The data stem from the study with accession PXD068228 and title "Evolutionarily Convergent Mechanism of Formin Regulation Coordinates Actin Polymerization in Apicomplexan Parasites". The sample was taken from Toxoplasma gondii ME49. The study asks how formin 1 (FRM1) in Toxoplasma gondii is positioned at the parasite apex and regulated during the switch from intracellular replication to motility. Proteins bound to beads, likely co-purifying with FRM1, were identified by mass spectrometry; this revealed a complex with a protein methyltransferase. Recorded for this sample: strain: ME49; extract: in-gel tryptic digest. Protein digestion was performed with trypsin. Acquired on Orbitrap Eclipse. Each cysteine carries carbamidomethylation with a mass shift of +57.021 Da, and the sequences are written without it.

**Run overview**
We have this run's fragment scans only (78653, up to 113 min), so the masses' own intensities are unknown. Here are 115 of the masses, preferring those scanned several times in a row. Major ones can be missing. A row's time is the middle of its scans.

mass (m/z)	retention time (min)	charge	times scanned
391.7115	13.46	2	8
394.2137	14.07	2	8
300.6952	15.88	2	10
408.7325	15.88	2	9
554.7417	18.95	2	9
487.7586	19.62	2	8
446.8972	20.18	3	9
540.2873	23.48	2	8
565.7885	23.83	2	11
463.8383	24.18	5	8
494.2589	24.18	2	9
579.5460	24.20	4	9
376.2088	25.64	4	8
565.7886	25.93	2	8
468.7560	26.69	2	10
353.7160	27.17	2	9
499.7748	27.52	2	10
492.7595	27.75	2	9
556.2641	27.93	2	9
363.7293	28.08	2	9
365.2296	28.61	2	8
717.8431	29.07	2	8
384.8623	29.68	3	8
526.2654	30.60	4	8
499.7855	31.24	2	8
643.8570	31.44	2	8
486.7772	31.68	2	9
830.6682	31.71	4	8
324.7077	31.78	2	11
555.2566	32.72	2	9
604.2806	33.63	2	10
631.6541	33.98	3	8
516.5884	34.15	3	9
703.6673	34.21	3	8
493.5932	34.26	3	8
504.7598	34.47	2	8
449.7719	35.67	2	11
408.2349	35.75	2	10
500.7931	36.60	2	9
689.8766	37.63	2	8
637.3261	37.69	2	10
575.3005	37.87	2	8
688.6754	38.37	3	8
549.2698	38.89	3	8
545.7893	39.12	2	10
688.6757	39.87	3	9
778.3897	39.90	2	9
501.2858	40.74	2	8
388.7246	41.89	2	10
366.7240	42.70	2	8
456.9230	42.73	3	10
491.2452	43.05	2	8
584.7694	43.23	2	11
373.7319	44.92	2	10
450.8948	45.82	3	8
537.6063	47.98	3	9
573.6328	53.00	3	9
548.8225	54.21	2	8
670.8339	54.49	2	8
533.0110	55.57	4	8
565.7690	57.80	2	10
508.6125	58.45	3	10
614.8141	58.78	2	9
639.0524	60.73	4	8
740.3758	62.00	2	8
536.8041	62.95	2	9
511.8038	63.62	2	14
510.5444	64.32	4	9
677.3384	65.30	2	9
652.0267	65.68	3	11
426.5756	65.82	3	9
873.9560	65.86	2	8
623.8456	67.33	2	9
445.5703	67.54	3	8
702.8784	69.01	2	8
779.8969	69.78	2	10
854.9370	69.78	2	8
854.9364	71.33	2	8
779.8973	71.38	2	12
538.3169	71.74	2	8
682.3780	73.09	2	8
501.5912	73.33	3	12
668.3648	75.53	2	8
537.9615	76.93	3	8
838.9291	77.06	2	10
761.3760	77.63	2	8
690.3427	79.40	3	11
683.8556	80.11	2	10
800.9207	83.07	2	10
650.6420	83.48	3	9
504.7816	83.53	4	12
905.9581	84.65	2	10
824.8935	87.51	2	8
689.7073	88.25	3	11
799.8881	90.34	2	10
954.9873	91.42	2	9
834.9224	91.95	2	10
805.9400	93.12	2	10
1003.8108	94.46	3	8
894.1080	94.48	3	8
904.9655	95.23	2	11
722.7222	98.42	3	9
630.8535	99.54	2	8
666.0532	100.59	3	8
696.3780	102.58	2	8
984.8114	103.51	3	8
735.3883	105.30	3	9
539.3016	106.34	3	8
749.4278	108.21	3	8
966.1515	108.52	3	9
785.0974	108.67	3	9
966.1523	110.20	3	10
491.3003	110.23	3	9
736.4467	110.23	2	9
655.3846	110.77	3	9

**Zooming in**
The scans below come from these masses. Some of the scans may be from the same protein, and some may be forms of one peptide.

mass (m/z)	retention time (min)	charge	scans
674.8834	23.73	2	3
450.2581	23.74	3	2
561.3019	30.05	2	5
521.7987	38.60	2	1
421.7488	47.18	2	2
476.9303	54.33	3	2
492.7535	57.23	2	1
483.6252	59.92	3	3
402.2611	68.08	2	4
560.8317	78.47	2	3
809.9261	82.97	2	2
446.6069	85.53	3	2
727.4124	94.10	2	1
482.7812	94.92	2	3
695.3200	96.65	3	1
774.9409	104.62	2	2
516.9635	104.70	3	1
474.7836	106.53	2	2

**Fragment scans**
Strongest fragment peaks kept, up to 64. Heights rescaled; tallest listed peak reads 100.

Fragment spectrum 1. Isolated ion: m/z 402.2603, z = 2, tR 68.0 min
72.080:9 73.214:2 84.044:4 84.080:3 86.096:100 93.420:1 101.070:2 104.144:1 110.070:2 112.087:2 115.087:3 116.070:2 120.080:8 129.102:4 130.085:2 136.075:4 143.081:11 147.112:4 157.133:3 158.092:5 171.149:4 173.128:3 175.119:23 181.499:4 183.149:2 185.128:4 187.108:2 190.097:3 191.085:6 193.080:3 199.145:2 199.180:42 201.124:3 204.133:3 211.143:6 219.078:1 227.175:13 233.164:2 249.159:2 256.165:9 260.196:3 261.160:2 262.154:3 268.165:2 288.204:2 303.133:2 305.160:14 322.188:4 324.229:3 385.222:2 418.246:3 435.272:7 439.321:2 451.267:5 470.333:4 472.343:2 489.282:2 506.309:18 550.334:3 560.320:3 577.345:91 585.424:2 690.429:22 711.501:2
Top hit: LLAAIFR (0.99)
From: Nucleolar protein 9 (TGME49_266400, S8EZ45)
Fragment matches:
72.080:9[none] 73.214:2[none] 84.044:4[none] 84.080:3[none] 86.096:100[L/I immonium] 93.420:1[none] 101.070:2[none] 104.144:1[none] 110.070:2[none] 112.087:2[R-NH3 immonium] 115.087:3[AA-CO internal] 116.070:2[none] 120.080:8[F immonium] 129.102:4[none] 130.085:2[none] 136.075:4[none] 143.081:11[AA internal] 147.112:4[none] 157.133:3[LA-CO internal] 158.092:5[y1-NH3] 171.149:4[none] 173.128:3[none] 175.119:23[y1] 181.499:4[none] 183.149:2[none] 185.128:4[LA internal] 187.108:2[none] 190.097:3[none] 191.085:6[none] 193.080:3[none] 199.145:2[none] 199.180:42[a2] 201.124:3[none] 204.133:3[none] 211.143:6[none] 219.078:1[none] 227.175:13[b2] 233.164:2[IF-CO internal] 249.159:2[none] 256.165:9[LAA internal] 260.196:3[none] 261.160:2[IF internal] 262.154:3[none] 268.165:2[none] 288.204:2[none] 303.133:2[none] 305.160:14[y2-NH3] 322.188:4[y2] 324.229:3[none] 385.222:2[none] 418.246:3[y3-NH3] 435.272:7[y3] 439.321:2[none] 451.267:5[none] 470.333:4[none] 472.343:2[none] 489.282:2[y4-NH3] 506.309:18[y4] 550.334:3[none] 560.320:3[y5-NH3] 577.345:91[y5] 585.424:2[none] 690.429:22[y6] 711.501:2[none]

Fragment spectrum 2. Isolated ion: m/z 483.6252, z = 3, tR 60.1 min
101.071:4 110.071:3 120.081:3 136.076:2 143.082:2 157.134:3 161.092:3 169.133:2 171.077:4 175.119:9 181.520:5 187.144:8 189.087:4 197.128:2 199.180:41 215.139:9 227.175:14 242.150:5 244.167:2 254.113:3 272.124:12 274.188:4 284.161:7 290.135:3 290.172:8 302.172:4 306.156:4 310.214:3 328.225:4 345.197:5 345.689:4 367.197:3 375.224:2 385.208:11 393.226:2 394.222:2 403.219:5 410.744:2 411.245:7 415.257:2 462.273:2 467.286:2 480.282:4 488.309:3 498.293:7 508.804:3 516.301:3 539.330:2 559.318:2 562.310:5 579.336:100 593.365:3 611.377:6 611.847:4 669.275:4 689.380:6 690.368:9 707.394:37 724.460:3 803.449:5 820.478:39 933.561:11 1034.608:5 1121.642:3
Top hit: LLTSTLLQPAHVR (0.99)
From: Nucleolar protein 9 (TGME49_266400, S8EZ45)
Fragment matches:
101.071:4[Q immonium] 110.071:3[H immonium] 120.081:3[none] 136.076:2[none] 143.082:2[none] 157.134:3[none] 161.092:3[TS-CO internal] 169.133:2[none] 171.077:4[TS-H2O internal] 175.119:9[y1] 181.520:5[none] 187.144:8[LT-CO internal] 189.087:4[TS internal] 197.128:2[LT-H2O internal] 199.180:41[a2] 215.139:9[LT internal] 227.175:14[b2] 242.150:5[LQ internal] 244.167:2[none] 254.113:3[none] 272.124:12[TST-H2O internal] 274.188:4[y2] 284.161:7[LTS-H2O internal] 290.135:3[TST internal] 290.172:8[y5++] 302.172:4[LTS internal] 306.156:4[PAH internal] 310.214:3[b3-H2O] 328.225:4[b3] 345.197:5[none] 345.689:4[y6-NH3++] 367.197:3[none] 375.224:2[none] 385.208:11[none] 393.226:2[none] 394.222:2[y3-NH3] 403.219:5[LTST internal] 410.744:2[y7++] 411.245:7[y3] 415.257:2[b4] 462.273:2[none] 467.286:2[y8++] 480.282:4[none] 488.309:3[a5] 498.293:7[b5-H2O] 508.804:3[y9-H2O++] 516.301:3[b5] 539.330:2[none] 559.318:2[none] 562.310:5[y5-NH3] 579.336:100[y5] 593.365:3[none] 611.377:6[b6-H2O] 611.847:4[y11++] 669.275:4[none] 689.380:6[none] 690.368:9[y6-NH3] 707.394:37[y6] 724.460:3[b7-H2O] 803.449:5[y7-NH3] 820.478:39[y7] 933.561:11[y8] 1034.608:5[y9] 1121.642:3[y10]

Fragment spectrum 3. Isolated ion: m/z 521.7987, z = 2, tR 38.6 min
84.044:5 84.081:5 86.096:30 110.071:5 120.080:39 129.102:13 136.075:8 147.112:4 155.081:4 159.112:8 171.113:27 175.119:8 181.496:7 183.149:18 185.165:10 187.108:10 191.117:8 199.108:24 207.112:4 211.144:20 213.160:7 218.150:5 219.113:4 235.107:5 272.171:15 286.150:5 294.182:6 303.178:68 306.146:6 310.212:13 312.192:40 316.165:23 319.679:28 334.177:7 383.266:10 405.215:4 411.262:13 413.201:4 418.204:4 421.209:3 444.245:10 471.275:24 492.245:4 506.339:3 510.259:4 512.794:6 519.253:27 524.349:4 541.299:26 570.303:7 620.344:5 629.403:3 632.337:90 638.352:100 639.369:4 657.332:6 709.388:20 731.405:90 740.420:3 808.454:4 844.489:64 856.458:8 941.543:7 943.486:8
Top hit: TPLVLTDQR (0.99)
From: Nucleolar protein 9 (TGME49_266400, S8EZ45)
Fragment matches:
84.044:5[Q-NH3 immonium] 84.081:5[none] 86.096:30[L/I immonium] 110.071:5[none] 120.080:39[none] 129.102:13[none] 136.075:8[none] 147.112:4[none] 155.081:4[none] 159.112:8[none] 171.113:27[a2] 175.119:8[y1] 181.496:7[none] 183.149:18[PL-CO internal] 185.165:10[LV-CO internal] 187.108:10[none] 191.117:8[none] 199.108:24[b2] 207.112:4[none] 211.144:20[PL internal] 213.160:7[LV internal] 218.150:5[none] 219.113:4[none] 235.107:5[none] 272.171:15[none] 286.150:5[y2-NH3] 294.182:6[b3-H2O] 303.178:68[y2] 306.146:6[none] 310.212:13[PLV internal] 312.192:40[b3] 316.165:23[none] 319.679:28[none] 334.177:7[none] 383.266:10[a4] 405.215:4[none] 411.262:13[b4] 413.201:4[none] 418.204:4[y3] 421.209:3[none] 444.245:10[none] 471.275:24[y8++] 492.245:4[none] 506.339:3[b5-H2O] 510.259:4[none] 512.794:6[p-H2O++] 519.253:27[y4] 524.349:4[b5] 541.299:26[none] 570.303:7[none] 620.344:5[none] 629.403:3[none] 632.337:90[y5] 638.352:100[none] 639.369:4[PLVLTD internal] 657.332:6[none] 709.388:20[none] 731.405:90[y6] 740.420:3[b7] 808.454:4[none] 844.489:64[y7] 856.458:8[none] 941.543:7[y8] 943.486:8[none]

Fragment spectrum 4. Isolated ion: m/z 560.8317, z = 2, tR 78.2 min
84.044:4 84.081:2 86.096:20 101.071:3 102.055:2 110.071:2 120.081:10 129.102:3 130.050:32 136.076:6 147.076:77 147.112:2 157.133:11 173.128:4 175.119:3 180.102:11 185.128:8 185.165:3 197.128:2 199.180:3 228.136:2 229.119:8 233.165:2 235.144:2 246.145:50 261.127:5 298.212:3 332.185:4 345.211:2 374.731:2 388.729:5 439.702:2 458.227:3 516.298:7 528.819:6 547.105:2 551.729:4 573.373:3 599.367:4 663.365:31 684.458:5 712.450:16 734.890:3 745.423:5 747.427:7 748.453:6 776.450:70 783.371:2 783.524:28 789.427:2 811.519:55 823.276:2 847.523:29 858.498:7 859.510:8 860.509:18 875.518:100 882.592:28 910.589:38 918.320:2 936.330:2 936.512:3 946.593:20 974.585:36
Top hit: RM(ox)IVFLVVQ (0.99)
From: Transmembrane protein (TGME49_258870, S8F787)
Fragment matches:
84.044:4[Q-NH3 immonium] 84.081:2[none] 86.096:20[L/I immonium] 101.071:3[Q immonium] 102.055:2[none] 110.071:2[none] 120.081:10[F immonium] 129.102:3[none] 130.050:32[y1-NH3] 136.076:6[none] 147.076:77[y1] 147.112:2[none] 157.133:11[none] 173.128:4[none] 175.119:3[none] 180.102:11[none] 185.128:8[none] 185.165:3[none] 197.128:2[none] 199.180:3[none] 228.136:2[y2-H2O] 229.119:8[y2-NH3] 233.165:2[none] 235.144:2[none] 246.145:50[y2] 261.127:5[M(ox)I internal] 298.212:3[none] 332.185:4[b5++] 345.211:2[y3] 374.731:2[none] 388.729:5[b6++] 439.702:2[none] 458.227:3[none] 516.298:7[b4] 528.819:6[none] 547.105:2[none] 551.729:4[none] 573.373:3[none] 599.367:4[b5-CH4SO] 663.365:31[b5] 684.458:5[none] 712.450:16[b6-CH4SO] 734.890:3[none] 745.423:5[none] 747.427:7[none] 748.453:6[a6] 776.450:70[b6] 783.371:2[none] 783.524:28[none] 789.427:2[none] 811.519:55[b7-CH4SO] 823.276:2[none] 847.523:29[a7] 858.498:7[b7-NH3] 859.510:8[none] 860.509:18[none] 875.518:100[b7] 882.592:28[none] 910.589:38[b8-CH4SO] 918.320:2[none] 936.330:2[none] 936.512:3[none] 946.593:20[a8] 974.585:36[b8]

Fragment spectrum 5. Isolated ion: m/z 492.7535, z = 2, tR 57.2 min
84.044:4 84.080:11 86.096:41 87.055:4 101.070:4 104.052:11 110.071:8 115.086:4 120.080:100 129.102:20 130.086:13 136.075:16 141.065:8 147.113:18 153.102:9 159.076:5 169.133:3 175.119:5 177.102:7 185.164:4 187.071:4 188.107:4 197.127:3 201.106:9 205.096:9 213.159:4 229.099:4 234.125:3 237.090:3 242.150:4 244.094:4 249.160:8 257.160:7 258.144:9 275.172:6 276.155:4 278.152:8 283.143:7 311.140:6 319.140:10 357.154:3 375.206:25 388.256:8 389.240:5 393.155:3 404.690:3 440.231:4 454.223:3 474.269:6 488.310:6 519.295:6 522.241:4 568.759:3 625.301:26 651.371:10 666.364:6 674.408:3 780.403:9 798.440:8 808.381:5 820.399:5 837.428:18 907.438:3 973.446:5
Top hit: FGNFMLQK (0.99)
From: Nucleolar protein 9 (TGME49_266400, S8EZ45)
Fragment matches:
84.044:4[Q-NH3 immonium] 84.080:11[K-NH3 immonium] 86.096:41[L/I immonium] 87.055:4[N immonium] 101.070:4[Q immonium] 104.052:11[M immonium] 110.071:8[none] 115.086:4[none] 120.080:100[F immonium] 129.102:20[y1-H2O] 130.086:13[y1-NH3] 136.075:16[none] 141.065:8[none] 147.113:18[y1] 153.102:9[none] 159.076:5[none] 169.133:3[none] 175.119:5[none] 177.102:7[a2] 185.164:4[none] 187.071:4[none] 188.107:4[none] 197.127:3[none] 201.106:9[none] 205.096:9[b2] 213.159:4[none] 229.099:4[none] 234.125:3[none] 237.090:3[none] 242.150:4[LQ internal] 244.094:4[none] 249.160:8[none] 257.160:7[y2-H2O] 258.144:9[y2-NH3] 275.172:6[y2] 276.155:4[none] 278.152:8[none] 283.143:7[none] 311.140:6[none] 319.140:10[b3] 357.154:3[none] 375.206:25[none] 388.256:8[y3] 389.240:5[none] 393.155:3[none] 404.690:3[none] 440.231:4[none] 454.223:3[none] 474.269:6[none] 488.310:6[none] 519.295:6[y4] 522.241:4[none] 568.759:3[none] 625.301:26[none] 651.371:10[none] 666.364:6[y5] 674.408:3[none] 780.403:9[y6] 798.440:8[none] 808.381:5[none] 820.399:5[y7-NH3] 837.428:18[y7] 907.438:3[none] 973.446:5[none]

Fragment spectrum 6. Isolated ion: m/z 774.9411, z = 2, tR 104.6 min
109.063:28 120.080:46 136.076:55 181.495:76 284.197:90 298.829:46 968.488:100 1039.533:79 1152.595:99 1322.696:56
Top hit: ILGLLAGFLSSSGASR (0.45); alternatively IIGLLAGFLSSSGASR (0.45)
From: Nucleolar protein 9 (TGME49_266400, S8EZ45)
Fragment matches under the best match:
109.063:28[none] 120.080:46[F immonium] 136.076:55[none] 181.495:76[none] 284.197:90[b3] 298.829:46[none] 968.488:100[y10] 1039.533:79[y11] 1152.595:99[y12] 1322.696:56[y14]

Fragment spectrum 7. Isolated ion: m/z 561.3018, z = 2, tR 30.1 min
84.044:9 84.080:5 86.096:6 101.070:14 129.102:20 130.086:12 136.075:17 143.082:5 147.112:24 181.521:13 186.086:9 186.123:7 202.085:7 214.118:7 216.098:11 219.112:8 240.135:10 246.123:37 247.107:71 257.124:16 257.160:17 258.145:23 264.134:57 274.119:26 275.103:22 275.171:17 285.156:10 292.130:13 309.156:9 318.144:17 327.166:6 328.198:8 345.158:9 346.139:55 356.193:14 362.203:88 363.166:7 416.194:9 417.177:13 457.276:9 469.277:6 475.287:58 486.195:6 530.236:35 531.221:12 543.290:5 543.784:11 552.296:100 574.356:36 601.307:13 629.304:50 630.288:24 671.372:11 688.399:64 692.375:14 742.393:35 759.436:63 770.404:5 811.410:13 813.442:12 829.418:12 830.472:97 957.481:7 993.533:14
Top hit: QYAANVLSQK (0.99)
From: Transmembrane protein (TGME49_258870, S8F787)
Fragment matches:
84.044:9[Q-NH3 immonium] 84.080:5[K-NH3 immonium] 86.096:6[L/I immonium] 101.070:14[a1] 129.102:20[y1-H2O] 130.086:12[y1-NH3] 136.075:17[Y immonium] 143.082:5[AA internal] 147.112:24[y1] 181.521:13[none] 186.086:9[AN internal] 186.123:7[NV-CO internal] 202.085:7[none] 214.118:7[NV internal] 216.098:11[SQ internal] 219.112:8[none] 240.135:10[none] 246.123:37[none] 247.107:71[none] 257.124:16[AAN internal] 257.160:17[y2-H2O] 258.145:23[y2-NH3] 264.134:57[a2] 274.119:26[b2-H2O] 275.103:22[b2-NH3] 275.171:17[y2] 285.156:10[ANV internal] 292.130:13[b2] 309.156:9[none] 318.144:17[none] 327.166:6[none] 328.198:8[none] 345.158:9[b3-H2O] 346.139:55[b3-NH3] 356.193:14[AANV internal] 362.203:88[y3] 363.166:7[b3] 416.194:9[b4-H2O] 417.177:13[b4-NH3] 457.276:9[y4-H2O] 469.277:6[none] 475.287:58[y4] 486.195:6[none] 530.236:35[b5-H2O] 531.221:12[b5-NH3] 543.290:5[none] 543.784:11[none] 552.296:100[p-H2O++] 574.356:36[y5] 601.307:13[none] 629.304:50[b6-H2O] 630.288:24[b6-NH3] 671.372:11[y6-NH3] 688.399:64[y6] 692.375:14[none] 742.393:35[b7-H2O] 759.436:63[y7] 770.404:5[none] 811.410:13[none] 813.442:12[y8-NH3] 829.418:12[b8-H2O] 830.472:97[y8] 957.481:7[b9-H2O] 993.533:14[y9]

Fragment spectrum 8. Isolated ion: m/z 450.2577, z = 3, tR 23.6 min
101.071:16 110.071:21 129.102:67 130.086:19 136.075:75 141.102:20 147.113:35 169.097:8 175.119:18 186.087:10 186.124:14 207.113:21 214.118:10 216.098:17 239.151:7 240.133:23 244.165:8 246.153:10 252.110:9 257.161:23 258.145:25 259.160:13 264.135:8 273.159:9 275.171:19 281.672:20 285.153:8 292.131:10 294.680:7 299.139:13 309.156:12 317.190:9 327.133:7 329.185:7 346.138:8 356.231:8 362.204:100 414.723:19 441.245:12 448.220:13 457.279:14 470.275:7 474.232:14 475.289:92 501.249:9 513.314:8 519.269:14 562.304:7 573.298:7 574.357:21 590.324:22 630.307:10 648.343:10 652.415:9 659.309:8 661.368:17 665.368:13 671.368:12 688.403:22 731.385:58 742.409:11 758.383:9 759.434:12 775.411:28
Compared with scan 7, the neutral mass is about 227.16 Da heavier. Shared peaks include scan 7's y1, y2, y3, y4, y5, y6 and y7. Shifted by that mass: that scan's b3 to 590.324 (b5 here).
Top hit: VKQYAANVLSQK (0.99)
From: Transmembrane protein (TGME49_258870, S8F787)
Fragment matches:
101.071:16[Q immonium] 110.071:21[none] 129.102:67[y1-H2O] 130.086:19[y1-NH3] 136.075:75[Y immonium] 141.102:20[none] 147.113:35[y1] 169.097:8[none] 175.119:18[none] 186.087:10[AN internal] 186.124:14[NV-CO internal] 207.113:21[none] 214.118:10[NV internal] 216.098:17[SQ internal] 239.151:7[none] 240.133:23[none] 244.165:8[none] 246.153:10[none] 252.110:9[none] 257.161:23[y2-H2O] 258.145:25[y2-NH3] 259.160:13[none] 264.135:8[QY-CO internal] 273.159:9[none] 275.171:19[y2] 281.672:20[none] 285.153:8[none] 292.131:10[QY internal] 294.680:7[none] 299.139:13[none] 309.156:12[none] 317.190:9[none] 327.133:7[none] 329.185:7[LSQ internal] 346.138:8[none] 356.231:8[b3] 362.204:100[y3] 414.723:19[none] 441.245:12[none] 448.220:13[none] 457.279:14[y4-H2O] 470.275:7[none] 474.232:14[none] 475.289:92[y4] 501.249:9[none] 513.314:8[none] 519.269:14[none] 562.304:7[none] 573.298:7[b5-NH3] 574.357:21[y5] 590.324:22[b5] 630.307:10[none] 648.343:10[none] 652.415:9[none] 659.309:8[none] 661.368:17[b6] 665.368:13[none] 671.368:12[y6-NH3] 688.403:22[y6] 731.385:58[none] 742.409:11[y7-NH3] 758.383:9[b7-NH3] 759.434:12[y7] 775.411:28[b7]

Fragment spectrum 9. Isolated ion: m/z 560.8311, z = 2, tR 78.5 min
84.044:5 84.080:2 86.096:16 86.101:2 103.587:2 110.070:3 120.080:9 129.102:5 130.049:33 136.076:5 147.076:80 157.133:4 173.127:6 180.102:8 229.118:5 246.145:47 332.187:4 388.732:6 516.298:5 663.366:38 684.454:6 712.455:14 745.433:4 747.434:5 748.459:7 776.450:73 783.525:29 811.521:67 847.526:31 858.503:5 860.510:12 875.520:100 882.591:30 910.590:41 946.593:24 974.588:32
The same precursor as scan 4 and at about the same time. Recurring here: scan 4's b5, b5++, b6, b6++, b7, b8, y1 and y2.
Top hit: RM(ox)IVFLVVQ (0.99)
From: Transmembrane protein (TGME49_258870, S8F787)
Fragment matches:
84.044:5[Q-NH3 immonium] 84.080:2[none] 86.096:16[L/I immonium] 86.101:2[none] 103.587:2[none] 110.070:3[none] 120.080:9[F immonium] 129.102:5[none] 130.049:33[y1-NH3] 136.076:5[none] 147.076:80[y1] 157.133:4[none] 173.127:6[none] 180.102:8[none] 229.118:5[y2-NH3] 246.145:47[y2] 332.187:4[b5++] 388.732:6[b6++] 516.298:5[b4] 663.366:38[b5] 684.454:6[none] 712.455:14[b6-CH4SO] 745.433:4[none] 747.434:5[none] 748.459:7[a6] 776.450:73[b6] 783.525:29[none] 811.521:67[b7-CH4SO] 847.526:31[a7] 858.503:5[none] 860.510:12[none] 875.520:100[b7] 882.591:30[none] 910.590:41[b8-CH4SO] 946.593:24[a8] 974.588:32[b8]

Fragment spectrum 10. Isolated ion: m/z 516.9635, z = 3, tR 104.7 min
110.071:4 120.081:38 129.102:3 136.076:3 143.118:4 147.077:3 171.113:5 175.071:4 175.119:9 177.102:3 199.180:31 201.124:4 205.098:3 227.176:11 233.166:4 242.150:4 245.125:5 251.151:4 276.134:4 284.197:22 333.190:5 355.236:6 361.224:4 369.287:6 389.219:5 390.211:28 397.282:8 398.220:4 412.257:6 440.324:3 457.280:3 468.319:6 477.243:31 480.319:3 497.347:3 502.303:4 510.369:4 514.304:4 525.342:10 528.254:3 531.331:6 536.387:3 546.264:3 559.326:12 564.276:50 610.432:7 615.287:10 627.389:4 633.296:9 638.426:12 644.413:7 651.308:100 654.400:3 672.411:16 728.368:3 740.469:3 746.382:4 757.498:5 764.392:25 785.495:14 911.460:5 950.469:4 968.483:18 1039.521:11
Top hit: ILGLLAGFLSSSGASR (0.50); alternatively IIGLLAGFLSSSGASR (0.50)
From: Nucleolar protein 9 (TGME49_266400, S8EZ45)
Fragment matches under the best match:
110.071:4[none] 120.081:38[F immonium] 129.102:3[none] 136.076:3[none] 143.118:4[LG-CO internal] 147.077:3[SS-CO internal] 171.113:5[LG internal] 175.071:4[SS internal] 175.119:9[y1] 177.102:3[GF-CO internal] 199.180:31[a2] 201.124:4[LS internal] 205.098:3[GF internal] 227.176:11[b2] 233.166:4[none] 242.150:4[LAG internal] 245.125:5[y2-NH3] 251.151:4[none] 276.134:4[AGF internal] 284.197:22[b3] 333.190:5[y3] 355.236:6[GLLA internal] 361.224:4[none] 369.287:6[a4] 389.219:5[LAGF internal] 390.211:28[y4] 397.282:8[b4] 398.220:4[none] 412.257:6[none] 440.324:3[none] 457.280:3[none] 468.319:6[none] 477.243:31[y5] 480.319:3[none] 497.347:3[none] 502.303:4[none] 510.369:4[b5] 514.304:4[none] 525.342:10[none] 528.254:3[none] 531.331:6[none] 536.387:3[none] 546.264:3[y6-H2O] 559.326:12[none] 564.276:50[y6] 610.432:7[a7] 615.287:10[none] 627.389:4[none] 633.296:9[y7-H2O] 638.426:12[b7] 644.413:7[none] 651.308:100[y7] 654.400:3[none] 672.411:16[none] 728.368:3[none] 740.469:3[none] 746.382:4[y8-H2O] 757.498:5[a8] 764.392:25[y8] 785.495:14[b8] 911.460:5[y9] 950.469:4[y10-H2O] 968.483:18[y10] 1039.521:11[y11]

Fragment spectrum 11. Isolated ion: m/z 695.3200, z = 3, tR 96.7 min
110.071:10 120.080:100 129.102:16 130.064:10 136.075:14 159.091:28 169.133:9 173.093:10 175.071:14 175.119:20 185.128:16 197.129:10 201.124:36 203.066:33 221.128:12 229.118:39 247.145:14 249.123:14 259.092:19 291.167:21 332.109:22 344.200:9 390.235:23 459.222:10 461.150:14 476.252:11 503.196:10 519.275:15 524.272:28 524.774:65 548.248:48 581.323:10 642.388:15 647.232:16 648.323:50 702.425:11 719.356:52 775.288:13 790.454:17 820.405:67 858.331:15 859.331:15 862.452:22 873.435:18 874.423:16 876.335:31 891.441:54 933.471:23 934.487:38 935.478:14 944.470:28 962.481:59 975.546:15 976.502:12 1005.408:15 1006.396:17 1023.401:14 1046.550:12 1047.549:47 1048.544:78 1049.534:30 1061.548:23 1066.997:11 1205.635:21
Top hit: SDEEWQTFVAATAEEVGSK (0.99)
From: Nucleolar protein 9 (TGME49_266400, S8EZ45)
Fragment matches:
110.071:10[none] 120.080:100[F immonium] 129.102:16[y1-H2O] 130.064:10[none] 136.075:14[none] 159.091:28[W immonium] 169.133:9[none] 173.093:10[AT internal] 175.071:14[a2] 175.119:20[none] 185.128:16[none] 197.129:10[none] 201.124:36[EV-CO internal] 203.066:33[b2] 221.128:12[TF-CO internal] 229.118:39[EV internal] 247.145:14[FV internal] 249.123:14[TF internal] 259.092:19[EE internal] 291.167:21[y3] 332.109:22[b3] 344.200:9[none] 390.235:23[y4] 459.222:10[none] 461.150:14[b4] 476.252:11[QTFV internal] 503.196:10[none] 519.275:15[y5] 524.272:28[none] 524.774:65[none] 548.248:48[none] 581.323:10[none] 642.388:15[none] 647.232:16[b5] 648.323:50[y6] 702.425:11[none] 719.356:52[y7] 775.288:13[b6] 790.454:17[none] 820.405:67[y8] 858.331:15[b7-H2O] 859.331:15[b7-H2O isotope] 862.452:22[none] 873.435:18[y9-H2O] 874.423:16[y9-NH3] 876.335:31[b7] 891.441:54[y9] 933.471:23[none] 934.487:38[none] 935.478:14[none] 944.470:28[y10-H2O] 962.481:59[y10] 975.546:15[none] 976.502:12[none] 1005.408:15[none] 1006.396:17[none] 1023.401:14[b8] 1046.550:12[none] 1047.549:47[none] 1048.544:78[none] 1049.534:30[none] 1061.548:23[y11] 1066.997:11[none] 1205.635:21[none]

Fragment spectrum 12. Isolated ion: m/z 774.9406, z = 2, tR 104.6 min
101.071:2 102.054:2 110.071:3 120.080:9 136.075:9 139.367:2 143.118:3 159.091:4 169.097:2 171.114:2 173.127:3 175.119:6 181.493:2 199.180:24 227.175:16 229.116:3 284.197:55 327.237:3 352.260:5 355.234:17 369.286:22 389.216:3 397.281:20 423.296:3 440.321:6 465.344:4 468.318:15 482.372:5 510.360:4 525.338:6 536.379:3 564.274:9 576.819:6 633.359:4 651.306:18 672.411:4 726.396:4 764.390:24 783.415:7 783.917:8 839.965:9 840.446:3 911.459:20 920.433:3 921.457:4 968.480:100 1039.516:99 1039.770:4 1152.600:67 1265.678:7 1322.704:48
Top hit: ILGLLAGFLSSSGASR (0.50); alternatively IIGLLAGFLSSSGASR (0.50)
From: Nucleolar protein 9 (TGME49_266400, S8EZ45)
Fragment matches under the best match:
101.071:2[none] 102.054:2[none] 110.071:3[none] 120.080:9[F immonium] 136.075:9[none] 139.367:2[none] 143.118:3[LG-CO internal] 159.091:4[none] 169.097:2[none] 171.114:2[LG internal] 173.127:3[none] 175.119:6[y1] 181.493:2[none] 199.180:24[a2] 227.175:16[b2] 229.116:3[none] 284.197:55[b3] 327.237:3[none] 352.260:5[none] 355.234:17[GLLA internal] 369.286:22[a4] 389.216:3[LAGF internal] 397.281:20[b4] 423.296:3[none] 440.321:6[none] 465.344:4[none] 468.318:15[none] 482.372:5[a5] 510.360:4[b5] 525.338:6[none] 536.379:3[none] 564.274:9[y6] 576.819:6[none] 633.359:4[none] 651.306:18[y7] 672.411:4[none] 726.396:4[none] 764.390:24[y8] 783.415:7[none] 783.917:8[none] 839.965:9[none] 840.446:3[none] 911.459:20[y9] 920.433:3[none] 921.457:4[none] 968.480:100[y10] 1039.516:99[y11] 1039.770:4[none] 1152.600:67[y12] 1265.678:7[y13] 1322.704:48[y14]

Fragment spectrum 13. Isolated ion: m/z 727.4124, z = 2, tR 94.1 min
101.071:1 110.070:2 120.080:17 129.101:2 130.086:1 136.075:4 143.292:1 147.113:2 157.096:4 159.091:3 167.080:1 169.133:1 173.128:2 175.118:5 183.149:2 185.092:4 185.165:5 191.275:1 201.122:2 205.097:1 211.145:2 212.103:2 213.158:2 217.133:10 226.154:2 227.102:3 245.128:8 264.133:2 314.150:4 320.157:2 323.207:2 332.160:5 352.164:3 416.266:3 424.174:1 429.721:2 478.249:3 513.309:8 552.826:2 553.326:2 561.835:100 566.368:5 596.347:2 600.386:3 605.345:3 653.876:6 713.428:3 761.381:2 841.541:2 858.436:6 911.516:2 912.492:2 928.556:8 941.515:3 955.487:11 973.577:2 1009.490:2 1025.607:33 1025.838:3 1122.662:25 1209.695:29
Top hit: FPSPPSLQALLQR (0.99)
From: Nucleolar protein 9 (TGME49_266400, S8EZ45)
Fragment matches:
101.071:1[Q immonium] 110.070:2[none] 120.080:17[F immonium] 129.101:2[none] 130.086:1[none] 136.075:4[none] 143.292:1[none] 147.113:2[none] 157.096:4[PS-CO internal] 159.091:3[none] 167.080:1[PS-H2O internal] 169.133:1[none] 173.128:2[SL-CO internal] 175.118:5[y1] 183.149:2[none] 185.092:4[PS internal] 185.165:5[none] 191.275:1[none] 201.122:2[SL internal] 205.097:1[none] 211.145:2[none] 212.103:2[none] 213.158:2[none] 217.133:10[a2] 226.154:2[none] 227.102:3[none] 245.128:8[b2] 264.133:2[none] 314.150:4[b3-H2O] 320.157:2[none] 323.207:2[none] 332.160:5[b3] 352.164:3[none] 416.266:3[y3] 424.174:1[none] 429.721:2[none] 478.249:3[none] 513.309:8[y9++] 552.826:2[y10-H2O++] 553.326:2[y10-NH3++] 561.835:100[y10++] 566.368:5[none] 596.347:2[y11-H2O++] 600.386:3[y5] 605.345:3[y11++] 653.876:6[y12++] 713.428:3[none] 761.381:2[none] 841.541:2[none] 858.436:6[none] 911.516:2[none] 912.492:2[none] 928.556:8[y8] 941.515:3[none] 955.487:11[none] 973.577:2[none] 1009.490:2[none] 1025.607:33[y9] 1025.838:3[none] 1122.662:25[y10] 1209.695:29[y11]

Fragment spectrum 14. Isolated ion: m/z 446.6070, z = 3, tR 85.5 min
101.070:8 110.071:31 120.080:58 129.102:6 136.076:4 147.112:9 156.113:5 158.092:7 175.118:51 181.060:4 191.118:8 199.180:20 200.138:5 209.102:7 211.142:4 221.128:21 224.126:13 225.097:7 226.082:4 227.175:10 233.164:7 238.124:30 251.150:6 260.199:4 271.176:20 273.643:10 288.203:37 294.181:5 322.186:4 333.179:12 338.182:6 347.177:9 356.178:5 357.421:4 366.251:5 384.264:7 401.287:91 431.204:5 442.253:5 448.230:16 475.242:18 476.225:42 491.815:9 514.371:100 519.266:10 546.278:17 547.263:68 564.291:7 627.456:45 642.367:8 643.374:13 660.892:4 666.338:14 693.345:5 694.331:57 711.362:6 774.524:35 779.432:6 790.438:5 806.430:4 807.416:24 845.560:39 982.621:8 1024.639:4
Top hit: QNIHAFLLLLR (0.99)
From: Nucleolar protein 9 (TGME49_266400, S8EZ45)
Fragment matches:
101.070:8[a1] 110.071:31[H immonium] 120.080:58[F immonium] 129.102:6[none] 136.076:4[none] 147.112:9[none] 156.113:5[none] 158.092:7[y1-NH3] 175.118:51[y1] 181.060:4[none] 191.118:8[none] 199.180:20[LL-CO internal] 200.138:5[none] 209.102:7[HA internal] 211.142:4[none] 221.128:21[none] 224.126:13[none] 225.097:7[b2-H2O] 226.082:4[b2-NH3] 227.175:10[LL internal] 233.164:7[none] 238.124:30[b4-H2O++] 251.150:6[IH internal] 260.199:4[none] 271.176:20[y2-NH3] 273.643:10[b5-H2O++] 288.203:37[y2] 294.181:5[none] 322.186:4[IHA internal] 333.179:12[none] 338.182:6[b3-H2O] 347.177:9[b6-H2O++] 356.178:5[none] 357.421:4[none] 366.251:5[none] 384.264:7[y3-NH3] 401.287:91[y3] 431.204:5[none] 442.253:5[none] 448.230:16[none] 475.242:18[b4-H2O] 476.225:42[b4-NH3] 491.815:9[y8++] 514.371:100[y4] 519.266:10[none] 546.278:17[b5-H2O] 547.263:68[b5-NH3] 564.291:7[b5] 627.456:45[y5] 642.367:8[none] 643.374:13[none] 660.892:4[none] 666.338:14[none] 693.345:5[b6-H2O] 694.331:57[b6-NH3] 711.362:6[b6] 774.524:35[y6] 779.432:6[none] 790.438:5[none] 806.430:4[b7-H2O] 807.416:24[b7-NH3] 845.560:39[y7] 982.621:8[y8] 1024.639:4[none]

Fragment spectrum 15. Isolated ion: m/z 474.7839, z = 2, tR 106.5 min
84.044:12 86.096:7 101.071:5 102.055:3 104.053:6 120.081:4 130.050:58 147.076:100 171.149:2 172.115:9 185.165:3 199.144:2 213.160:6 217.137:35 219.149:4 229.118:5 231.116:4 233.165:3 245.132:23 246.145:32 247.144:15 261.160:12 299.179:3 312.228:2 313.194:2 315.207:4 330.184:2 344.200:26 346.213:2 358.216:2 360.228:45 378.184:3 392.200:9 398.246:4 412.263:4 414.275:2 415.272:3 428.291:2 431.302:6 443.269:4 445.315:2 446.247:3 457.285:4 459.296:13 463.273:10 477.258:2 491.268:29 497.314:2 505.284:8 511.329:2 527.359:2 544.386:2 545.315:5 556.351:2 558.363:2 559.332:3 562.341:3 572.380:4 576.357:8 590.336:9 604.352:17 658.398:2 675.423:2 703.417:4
Relative to scan 9, the neutral mass is about 172.09 Da lighter. The peaks in common include that scan's y1 and y2. Shifted by that mass: scan 9's b4 to 344.200 (b3 here), b5 to 491.268 (b4 here), b6 to 604.352 (b5 here), b7 to 703.417 (b6 here).
Top hit: MIVFLVVQ (0.99)
From: Transmembrane protein (TGME49_258870, S8F787)
Fragment matches:
84.044:12[Q-NH3 immonium] 86.096:7[L/I immonium] 101.071:5[Q immonium] 102.055:3[none] 104.053:6[M immonium] 120.081:4[F immonium] 130.050:58[y1-NH3] 147.076:100[y1] 171.149:2[VV-CO internal] 172.115:9[none] 185.165:3[IV-CO internal] 199.144:2[VV internal] 213.160:6[IV internal] 217.137:35[a2] 219.149:4[VF-CO internal] 229.118:5[y2-NH3] 231.116:4[none] 233.165:3[FL-CO internal] 245.132:23[b2] 246.145:32[y2] 247.144:15[VF internal] 261.160:12[FL internal] 299.179:3[none] 312.228:2[LVV internal] 313.194:2[none] 315.207:4[none] 330.184:2[none] 344.200:26[b3] 346.213:2[none] 358.216:2[none] 360.228:45[IVF internal] 378.184:3[none] 392.200:9[none] 398.246:4[none] 412.263:4[none] 414.275:2[none] 415.272:3[none] 428.291:2[none] 431.302:6[none] 443.269:4[none] 445.315:2[none] 446.247:3[none] 457.285:4[none] 459.296:13[VFLV internal] 463.273:10[a4] 477.258:2[none] 491.268:29[b4] 497.314:2[none] 505.284:8[none] 511.329:2[none] 527.359:2[none] 544.386:2[none] 545.315:5[none] 556.351:2[none] 558.363:2[none] 559.332:3[none] 562.341:3[none] 572.380:4[none] 576.357:8[a5] 590.336:9[none] 604.352:17[b5] 658.398:2[none] 675.423:2[a6] 703.417:4[b6]

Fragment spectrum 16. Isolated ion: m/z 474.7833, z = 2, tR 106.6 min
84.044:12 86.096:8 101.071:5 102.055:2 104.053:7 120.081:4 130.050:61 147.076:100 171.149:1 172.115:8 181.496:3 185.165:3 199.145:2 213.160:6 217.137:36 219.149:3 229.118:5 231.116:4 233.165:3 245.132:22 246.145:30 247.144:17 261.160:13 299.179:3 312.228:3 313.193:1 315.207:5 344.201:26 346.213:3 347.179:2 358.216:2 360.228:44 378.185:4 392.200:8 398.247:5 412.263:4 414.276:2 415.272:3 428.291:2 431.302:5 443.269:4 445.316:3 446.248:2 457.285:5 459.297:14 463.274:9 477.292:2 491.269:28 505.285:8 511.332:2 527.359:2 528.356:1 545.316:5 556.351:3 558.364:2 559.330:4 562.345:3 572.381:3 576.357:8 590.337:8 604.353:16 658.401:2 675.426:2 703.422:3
Same precursor as scan 15 and at about the same time. The peaks in common include scan 15's b2, b3, b4, b5, b6, y1 and y2.
Top hit: MIVFLVVQ (0.99)
From: Transmembrane protein (TGME49_258870, S8F787)
Fragment matches:
84.044:12[Q-NH3 immonium] 86.096:8[L/I immonium] 101.071:5[Q immonium] 102.055:2[none] 104.053:7[M immonium] 120.081:4[F immonium] 130.050:61[y1-NH3] 147.076:100[y1] 171.149:1[VV-CO internal] 172.115:8[none] 181.496:3[none] 185.165:3[IV-CO internal] 199.145:2[VV internal] 213.160:6[IV internal] 217.137:36[a2] 219.149:3[VF-CO internal] 229.118:5[y2-NH3] 231.116:4[none] 233.165:3[FL-CO internal] 245.132:22[b2] 246.145:30[y2] 247.144:17[VF internal] 261.160:13[FL internal] 299.179:3[none] 312.228:3[LVV internal] 313.193:1[none] 315.207:5[none] 344.201:26[b3] 346.213:3[none] 347.179:2[none] 358.216:2[none] 360.228:44[IVF internal] 378.185:4[none] 392.200:8[none] 398.247:5[none] 412.263:4[none] 414.276:2[none] 415.272:3[none] 428.291:2[none] 431.302:5[none] 443.269:4[none] 445.316:3[none] 446.248:2[none] 457.285:5[none] 459.297:14[VFLV internal] 463.274:9[a4] 477.292:2[none] 491.269:28[b4] 505.285:8[none] 511.332:2[none] 527.359:2[none] 528.356:1[none] 545.316:5[none] 556.351:3[none] 558.364:2[none] 559.330:4[none] 562.345:3[none] 572.381:3[none] 576.357:8[a5] 590.337:8[none] 604.353:16[b5] 658.401:2[none] 675.426:2[a6] 703.422:3[b6]

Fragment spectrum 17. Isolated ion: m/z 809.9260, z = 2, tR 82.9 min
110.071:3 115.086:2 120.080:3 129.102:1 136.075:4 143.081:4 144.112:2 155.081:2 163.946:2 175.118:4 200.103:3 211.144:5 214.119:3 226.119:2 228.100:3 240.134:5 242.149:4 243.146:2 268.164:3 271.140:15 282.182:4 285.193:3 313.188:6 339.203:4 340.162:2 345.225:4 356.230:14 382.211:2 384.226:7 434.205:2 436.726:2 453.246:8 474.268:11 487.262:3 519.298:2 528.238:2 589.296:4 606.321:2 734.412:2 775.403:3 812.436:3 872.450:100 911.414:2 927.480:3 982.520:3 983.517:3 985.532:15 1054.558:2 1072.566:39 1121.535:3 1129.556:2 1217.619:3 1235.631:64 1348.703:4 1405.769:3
Top hit: AAAGIYSLPSVDELGR (0.99)
From: Nucleolar protein 9 (TGME49_266400, S8EZ45)
Fragment matches:
110.071:3[none] 115.086:2[a2] 120.080:3[none] 129.102:1[none] 136.075:4[Y immonium] 143.081:4[b2] 144.112:2[none] 155.081:2[none] 163.946:2[none] 175.118:4[y1] 200.103:3[AAG internal] 211.144:5[LP internal] 214.119:3[b3] 226.119:2[none] 228.100:3[none] 240.134:5[none] 242.149:4[AGI internal] 243.146:2[a4] 268.164:3[none] 271.140:15[b4] 282.182:4[none] 285.193:3[none] 313.188:6[AAGI internal] 339.203:4[none] 340.162:2[none] 345.225:4[y3] 356.230:14[a5] 382.211:2[none] 384.226:7[b5] 434.205:2[none] 436.726:2[y8++] 453.246:8[none] 474.268:11[y4] 487.262:3[none] 519.298:2[none] 528.238:2[none] 589.296:4[y5] 606.321:2[none] 734.412:2[none] 775.403:3[y7] 812.436:3[none] 872.450:100[y8] 911.414:2[none] 927.480:3[none] 982.520:3[none] 983.517:3[none] 985.532:15[y9] 1054.558:2[y10-H2O] 1072.566:39[y10] 1121.535:3[none] 1129.556:2[none] 1217.619:3[y11-H2O] 1235.631:64[y11] 1348.703:4[y12] 1405.769:3[none]

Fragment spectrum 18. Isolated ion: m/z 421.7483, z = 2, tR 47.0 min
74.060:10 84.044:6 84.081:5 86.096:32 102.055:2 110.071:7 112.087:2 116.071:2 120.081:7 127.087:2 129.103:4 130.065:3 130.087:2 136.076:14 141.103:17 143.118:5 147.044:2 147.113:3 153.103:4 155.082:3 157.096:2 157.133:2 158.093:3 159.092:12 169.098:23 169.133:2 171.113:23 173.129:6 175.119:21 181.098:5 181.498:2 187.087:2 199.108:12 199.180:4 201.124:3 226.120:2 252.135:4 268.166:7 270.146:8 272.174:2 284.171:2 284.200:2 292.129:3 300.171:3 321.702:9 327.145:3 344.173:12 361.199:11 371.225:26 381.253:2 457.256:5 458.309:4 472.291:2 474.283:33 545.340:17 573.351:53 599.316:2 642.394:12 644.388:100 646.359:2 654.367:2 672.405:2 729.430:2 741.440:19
Top hit: TPAVLWR (0.99)
From: Nucleolar protein 9 (TGME49_266400, S8EZ45)
Fragment matches:
74.060:10[a1] 84.044:6[none] 84.081:5[none] 86.096:32[L/I immonium] 102.055:2[none] 110.071:7[none] 112.087:2[R-NH3 immonium] 116.071:2[none] 120.081:7[none] 127.087:2[none] 129.103:4[none] 130.065:3[none] 130.087:2[none] 136.076:14[none] 141.103:17[PA-CO internal] 143.118:5[none] 147.044:2[none] 147.113:3[none] 153.103:4[none] 155.082:3[none] 157.096:2[none] 157.133:2[none] 158.093:3[y1-NH3] 159.092:12[W immonium] 169.098:23[PA internal] 169.133:2[none] 171.113:23[a2] 173.129:6[none] 175.119:21[y1] 181.098:5[b2-H2O] 181.498:2[none] 187.087:2[none] 199.108:12[b2] 199.180:4[none] 201.124:3[none] 226.120:2[none] 252.135:4[b3-H2O] 268.166:7[PAV internal] 270.146:8[b3] 272.174:2[LW-CO internal] 284.171:2[none] 284.200:2[none] 292.129:3[none] 300.171:3[LW internal] 321.702:9[none] 327.145:3[none] 344.173:12[y2-NH3] 361.199:11[y2] 371.225:26[y6++] 381.253:2[PAVL internal] 457.256:5[y3-NH3] 458.309:4[none] 472.291:2[none] 474.283:33[y3] 545.340:17[none] 573.351:53[y4] 599.316:2[none] 642.394:12[none] 644.388:100[y5] 646.359:2[none] 654.367:2[none] 672.405:2[none] 729.430:2[none] 741.440:19[y6]

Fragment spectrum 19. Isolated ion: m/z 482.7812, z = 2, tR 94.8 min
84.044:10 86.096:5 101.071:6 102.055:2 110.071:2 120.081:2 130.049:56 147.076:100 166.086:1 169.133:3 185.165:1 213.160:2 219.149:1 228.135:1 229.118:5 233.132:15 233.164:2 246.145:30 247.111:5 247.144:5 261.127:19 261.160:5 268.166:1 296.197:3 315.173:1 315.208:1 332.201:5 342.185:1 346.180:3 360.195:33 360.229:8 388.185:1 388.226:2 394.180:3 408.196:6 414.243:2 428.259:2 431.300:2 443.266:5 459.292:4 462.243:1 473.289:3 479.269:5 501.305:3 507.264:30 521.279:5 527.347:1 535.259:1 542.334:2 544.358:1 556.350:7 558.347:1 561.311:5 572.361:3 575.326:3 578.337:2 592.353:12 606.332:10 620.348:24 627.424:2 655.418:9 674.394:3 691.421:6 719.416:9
Compared with scan 15, this peptide measures about 15.99 Da heavier. Recurring here: that scan's y1 and y2. Shifted by that mass: scan 15's b2 to 261.127, b3 to 360.195, b4 to 507.264, b5 to 620.348, b6 to 719.416.
Top hit: M(ox)IVFLVVQ (0.99)
From: Transmembrane protein (TGME49_258870, S8F787)
Fragment matches:
84.044:10[Q-NH3 immonium] 86.096:5[L/I immonium] 101.071:6[Q immonium] 102.055:2[none] 110.071:2[none] 120.081:2[F immonium] 130.049:56[y1-NH3] 147.076:100[y1] 166.086:1[none] 169.133:3[none] 185.165:1[IV-CO internal] 213.160:2[IV internal] 219.149:1[VF-CO internal] 228.135:1[y2-H2O] 229.118:5[y2-NH3] 233.132:15[a2] 233.164:2[FL-CO internal] 246.145:30[y2] 247.111:5[none] 247.144:5[VF internal] 261.127:19[b2] 261.160:5[FL internal] 268.166:1[none] 296.197:3[b3-CH4SO] 315.173:1[none] 315.208:1[none] 332.201:5[a3] 342.185:1[b3-H2O] 346.180:3[none] 360.195:33[b3] 360.229:8[IVF internal] 388.185:1[none] 388.226:2[none] 394.180:3[none] 408.196:6[none] 414.243:2[none] 428.259:2[none] 431.300:2[none] 443.266:5[b4-CH4SO] 459.292:4[none] 462.243:1[none] 473.289:3[none] 479.269:5[a4] 501.305:3[none] 507.264:30[b4] 521.279:5[none] 527.347:1[none] 535.259:1[none] 542.334:2[none] 544.358:1[none] 556.350:7[b5-CH4SO] 558.347:1[none] 561.311:5[none] 572.361:3[none] 575.326:3[none] 578.337:2[none] 592.353:12[a5] 606.332:10[none] 620.348:24[b5] 627.424:2[none] 655.418:9[b6-CH4SO] 674.394:3[none] 691.421:6[a6] 719.416:9[b6]

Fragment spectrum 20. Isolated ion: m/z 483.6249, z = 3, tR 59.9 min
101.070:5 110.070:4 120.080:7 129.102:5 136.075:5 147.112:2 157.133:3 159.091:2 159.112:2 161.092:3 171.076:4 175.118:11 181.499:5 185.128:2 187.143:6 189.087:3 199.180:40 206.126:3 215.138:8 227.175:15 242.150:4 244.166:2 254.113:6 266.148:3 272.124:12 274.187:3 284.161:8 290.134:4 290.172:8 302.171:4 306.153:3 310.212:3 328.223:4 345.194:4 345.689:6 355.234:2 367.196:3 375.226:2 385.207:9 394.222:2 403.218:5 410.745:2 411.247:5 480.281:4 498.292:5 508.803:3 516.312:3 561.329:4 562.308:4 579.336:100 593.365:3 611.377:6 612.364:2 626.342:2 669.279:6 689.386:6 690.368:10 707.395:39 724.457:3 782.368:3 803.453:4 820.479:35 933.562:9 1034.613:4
The same precursor as scan 2 and at about the same time. Shared peaks include that scan's y3, y5, y5++, y6, y7, y7++, y8 and y9.
Top hit: LLTSTLLQPAHVR (0.99)
From: Nucleolar protein 9 (TGME49_266400, S8EZ45)
Fragment matches:
101.070:5[Q immonium] 110.070:4[H immonium] 120.080:7[none] 129.102:5[none] 136.075:5[none] 147.112:2[none] 157.133:3[none] 159.091:2[none] 159.112:2[none] 161.092:3[TS-CO internal] 171.076:4[TS-H2O internal] 175.118:11[y1] 181.499:5[none] 185.128:2[none] 187.143:6[LT-CO internal] 189.087:3[TS internal] 199.180:40[a2] 206.126:3[y3++] 215.138:8[LT internal] 227.175:15[b2] 242.150:4[LQ internal] 244.166:2[none] 254.113:6[none] 266.148:3[none] 272.124:12[TST-H2O internal] 274.187:3[y2] 284.161:8[LTS-H2O internal] 290.134:4[TST internal] 290.172:8[y5++] 302.171:4[LTS internal] 306.153:3[PAH internal] 310.212:3[b3-H2O] 328.223:4[b3] 345.194:4[none] 345.689:6[y6-NH3++] 355.234:2[LLQ internal] 367.196:3[none] 375.226:2[none] 385.207:9[none] 394.222:2[y3-NH3] 403.218:5[LTST internal] 410.745:2[y7++] 411.247:5[y3] 480.281:4[none] 498.292:5[b5-H2O] 508.803:3[y9-H2O++] 516.312:3[none] 561.329:4[y10++] 562.308:4[y5-NH3] 579.336:100[y5] 593.365:3[none] 611.377:6[b6-H2O] 612.364:2[none] 626.342:2[none] 669.279:6[none] 689.386:6[none] 690.368:10[y6-NH3] 707.395:39[y6] 724.457:3[b7-H2O] 782.368:3[none] 803.453:4[y7-NH3] 820.479:35[y7] 933.562:9[y8] 1034.613:4[y9]

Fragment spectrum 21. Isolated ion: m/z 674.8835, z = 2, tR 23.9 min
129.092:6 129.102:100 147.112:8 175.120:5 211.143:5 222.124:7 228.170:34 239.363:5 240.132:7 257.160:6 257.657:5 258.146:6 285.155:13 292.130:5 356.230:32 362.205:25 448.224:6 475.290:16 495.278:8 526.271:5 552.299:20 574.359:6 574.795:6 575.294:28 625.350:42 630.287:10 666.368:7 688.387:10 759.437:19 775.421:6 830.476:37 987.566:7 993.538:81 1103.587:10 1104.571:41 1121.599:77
Same neutral mass as scan 8, at another charge and at about the same time. The peaks in common include that scan's b3, b7, y1, y3, y4, y5 and y7.
Top hit: VKQYAANVLSQK (0.99)
From: Transmembrane protein (TGME49_258870, S8F787)
Fragment matches:
129.092:6[none] 129.102:100[y1-H2O] 147.112:8[y1] 175.120:5[none] 211.143:5[b2-NH3] 222.124:7[none] 228.170:34[b2] 239.363:5[none] 240.132:7[none] 257.160:6[y2-H2O] 257.657:5[none] 258.146:6[y2-NH3] 285.155:13[ANV internal] 292.130:5[QY internal] 356.230:32[b3] 362.205:25[y3] 448.224:6[none] 475.290:16[y4] 495.278:8[none] 526.271:5[none] 552.299:20[y10-H2O++] 574.359:6[y5] 574.795:6[none] 575.294:28[none] 625.350:42[y11++] 630.287:10[none] 666.368:7[p-NH3++] 688.387:10[none] 759.437:19[y7] 775.421:6[b7] 830.476:37[y8] 987.566:7[b9] 993.538:81[y9] 1103.587:10[y10-H2O] 1104.571:41[y10-NH3] 1121.599:77[y10]

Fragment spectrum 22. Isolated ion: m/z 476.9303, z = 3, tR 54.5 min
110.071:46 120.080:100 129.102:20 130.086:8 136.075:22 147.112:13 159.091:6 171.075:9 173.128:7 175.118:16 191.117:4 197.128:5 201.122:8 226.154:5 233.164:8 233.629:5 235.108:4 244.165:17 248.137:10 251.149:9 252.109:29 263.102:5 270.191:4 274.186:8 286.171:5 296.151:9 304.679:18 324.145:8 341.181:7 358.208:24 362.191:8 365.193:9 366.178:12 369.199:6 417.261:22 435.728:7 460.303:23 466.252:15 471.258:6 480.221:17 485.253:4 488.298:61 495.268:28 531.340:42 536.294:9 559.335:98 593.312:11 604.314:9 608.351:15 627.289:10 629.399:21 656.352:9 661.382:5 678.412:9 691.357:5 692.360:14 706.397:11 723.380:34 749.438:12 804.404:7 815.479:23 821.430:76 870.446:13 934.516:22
Top hit: RLFAAFDLHNPK (0.99)
From: Nucleolar protein 9 (TGME49_266400, S8EZ45)
Fragment matches:
110.071:46[H immonium] 120.080:100[F immonium] 129.102:20[y1-H2O] 130.086:8[y1-NH3] 136.075:22[none] 147.112:13[y1] 159.091:6[none] 171.075:9[none] 173.128:7[none] 175.118:16[none] 191.117:4[none] 197.128:5[none] 201.122:8[none] 226.154:5[y2-H2O] 233.164:8[none] 233.629:5[none] 235.108:4[FD-CO internal] 244.165:17[y2] 248.137:10[y4++] 251.149:9[LH internal] 252.109:29[HN internal] 263.102:5[FD internal] 270.191:4[b2] 274.186:8[none] 286.171:5[none] 296.151:9[none] 304.679:18[y5++] 324.145:8[none] 341.181:7[y3-NH3] 358.208:24[y3] 362.191:8[y6++] 365.193:9[LHN internal] 366.178:12[DLH internal] 369.199:6[none] 417.261:22[b3] 435.728:7[y7++] 460.303:23[a4] 466.252:15[none] 471.258:6[p-NH3+++] 480.221:17[DLHN internal] 485.253:4[none] 488.298:61[b4] 495.268:28[y4] 531.340:42[a5] 536.294:9[b9++] 559.335:98[b5] 593.312:11[b10++] 604.314:9[none] 608.351:15[y5] 627.289:10[none] 629.399:21[none] 656.352:9[none] 661.382:5[none] 678.412:9[a6] 691.357:5[none] 692.360:14[none] 706.397:11[b6] 723.380:34[y6] 749.438:12[none] 804.404:7[b7-NH3] 815.479:23[none] 821.430:76[b7] 870.446:13[y7] 934.516:22[b8]

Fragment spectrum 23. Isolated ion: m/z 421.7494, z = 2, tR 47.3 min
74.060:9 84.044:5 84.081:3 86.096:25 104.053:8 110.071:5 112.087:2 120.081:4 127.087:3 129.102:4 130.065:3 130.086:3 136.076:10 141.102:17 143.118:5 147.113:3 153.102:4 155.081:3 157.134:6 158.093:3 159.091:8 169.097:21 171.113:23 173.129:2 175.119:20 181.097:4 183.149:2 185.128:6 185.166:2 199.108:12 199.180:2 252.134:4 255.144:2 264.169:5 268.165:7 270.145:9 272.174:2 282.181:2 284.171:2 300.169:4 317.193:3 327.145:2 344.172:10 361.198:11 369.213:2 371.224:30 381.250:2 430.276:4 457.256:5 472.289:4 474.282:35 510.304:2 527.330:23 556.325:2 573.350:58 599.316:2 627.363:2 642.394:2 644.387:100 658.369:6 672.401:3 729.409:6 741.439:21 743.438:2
The same precursor as scan 18 and at about the same time. Recurring here: scan 18's b3, y1, y2, y3, y4, y5, y6 and y6++.
Top hit: TPAVLWR (0.99)
From: Nucleolar protein 9 (TGME49_266400, S8EZ45)
Fragment matches:
74.060:9[a1] 84.044:5[none] 84.081:3[none] 86.096:25[L/I immonium] 104.053:8[none] 110.071:5[none] 112.087:2[R-NH3 immonium] 120.081:4[none] 127.087:3[none] 129.102:4[none] 130.065:3[none] 130.086:3[none] 136.076:10[none] 141.102:17[PA-CO internal] 143.118:5[none] 147.113:3[none] 153.102:4[none] 155.081:3[none] 157.134:6[none] 158.093:3[y1-NH3] 159.091:8[W immonium] 169.097:21[PA internal] 171.113:23[a2] 173.129:2[none] 175.119:20[y1] 181.097:4[b2-H2O] 183.149:2[none] 185.128:6[none] 185.166:2[none] 199.108:12[b2] 199.180:2[none] 252.134:4[b3-H2O] 255.144:2[none] 264.169:5[none] 268.165:7[PAV internal] 270.145:9[b3] 272.174:2[LW-CO internal] 282.181:2[none] 284.171:2[none] 300.169:4[LW internal] 317.193:3[none] 327.145:2[none] 344.172:10[y2-NH3] 361.198:11[y2] 369.213:2[b4] 371.224:30[y6++] 381.250:2[PAVL internal] 430.276:4[none] 457.256:5[y3-NH3] 472.289:4[none] 474.282:35[y3] 510.304:2[none] 527.330:23[none] 556.325:2[y4-NH3] 573.350:58[y4] 599.316:2[none] 627.363:2[y5-NH3] 642.394:2[none] 644.387:100[y5] 658.369:6[none] 672.401:3[none] 729.409:6[none] 741.439:21[y6] 743.438:2[none]

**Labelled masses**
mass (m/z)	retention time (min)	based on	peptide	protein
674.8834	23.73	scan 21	VKQYAANVLSQK	Transmembrane protein (S8F787)
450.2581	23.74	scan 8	VKQYAANVLSQK	Transmembrane protein (S8F787)
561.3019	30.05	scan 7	QYAANVLSQK	Transmembrane protein (S8F787)
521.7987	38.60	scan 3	TPLVLTDQR	Nucleolar protein 9 (S8EZ45)
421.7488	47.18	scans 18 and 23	TPAVLWR	Nucleolar protein 9 (S8EZ45)
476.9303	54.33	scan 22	RLFAAFDLHNPK	Nucleolar protein 9 (S8EZ45)
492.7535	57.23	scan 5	FGNFMLQK	Nucleolar protein 9 (S8EZ45)
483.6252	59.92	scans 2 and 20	LLTSTLLQPAHVR	Nucleolar protein 9 (S8EZ45)
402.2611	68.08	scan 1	LLAAIFR	Nucleolar protein 9 (S8EZ45)
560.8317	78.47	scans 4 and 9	RM(ox)IVFLVVQ	Transmembrane protein (S8F787)
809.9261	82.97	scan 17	AAAGIYSLPSVDELGR	Nucleolar protein 9 (S8EZ45)
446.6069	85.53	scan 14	QNIHAFLLLLR	Nucleolar protein 9 (S8EZ45)
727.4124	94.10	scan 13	FPSPPSLQALLQR	Nucleolar protein 9 (S8EZ45)
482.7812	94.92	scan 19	M(ox)IVFLVVQ	Transmembrane protein (S8F787)
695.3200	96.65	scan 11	SDEEWQTFVAATAEEVGSK	Nucleolar protein 9 (S8EZ45)
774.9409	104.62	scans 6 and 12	ILGLLAGFLSSSGASR (I or L uncertain)	Nucleolar protein 9 (S8EZ45)
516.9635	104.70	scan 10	ILGLLAGFLSSSGASR (I or L uncertain)	Nucleolar protein 9 (S8EZ45)
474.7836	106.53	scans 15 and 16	MIVFLVVQ	Transmembrane protein (S8F787)

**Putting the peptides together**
- Scans 1, 2, 3, 5, 6, 10, 11, 12, 13, 14, 17, 18, 20, 22 and 23: 11 peptides of Nucleolar protein 9 (TGME49_266400, S8EZ45). These scans cover residues 132-159, 167-182, 188-198, 283-298, 336-348, 394-400, 461-481, 497-503 and 521-532 of its 960 residues.
- Scans 4, 7, 8, 9, 15, 16, 19 and 21: 4 peptides of Transmembrane protein (TGME49_258870, S8F787). These scans cover residues 889-900 and 908-916 of its 916 residues.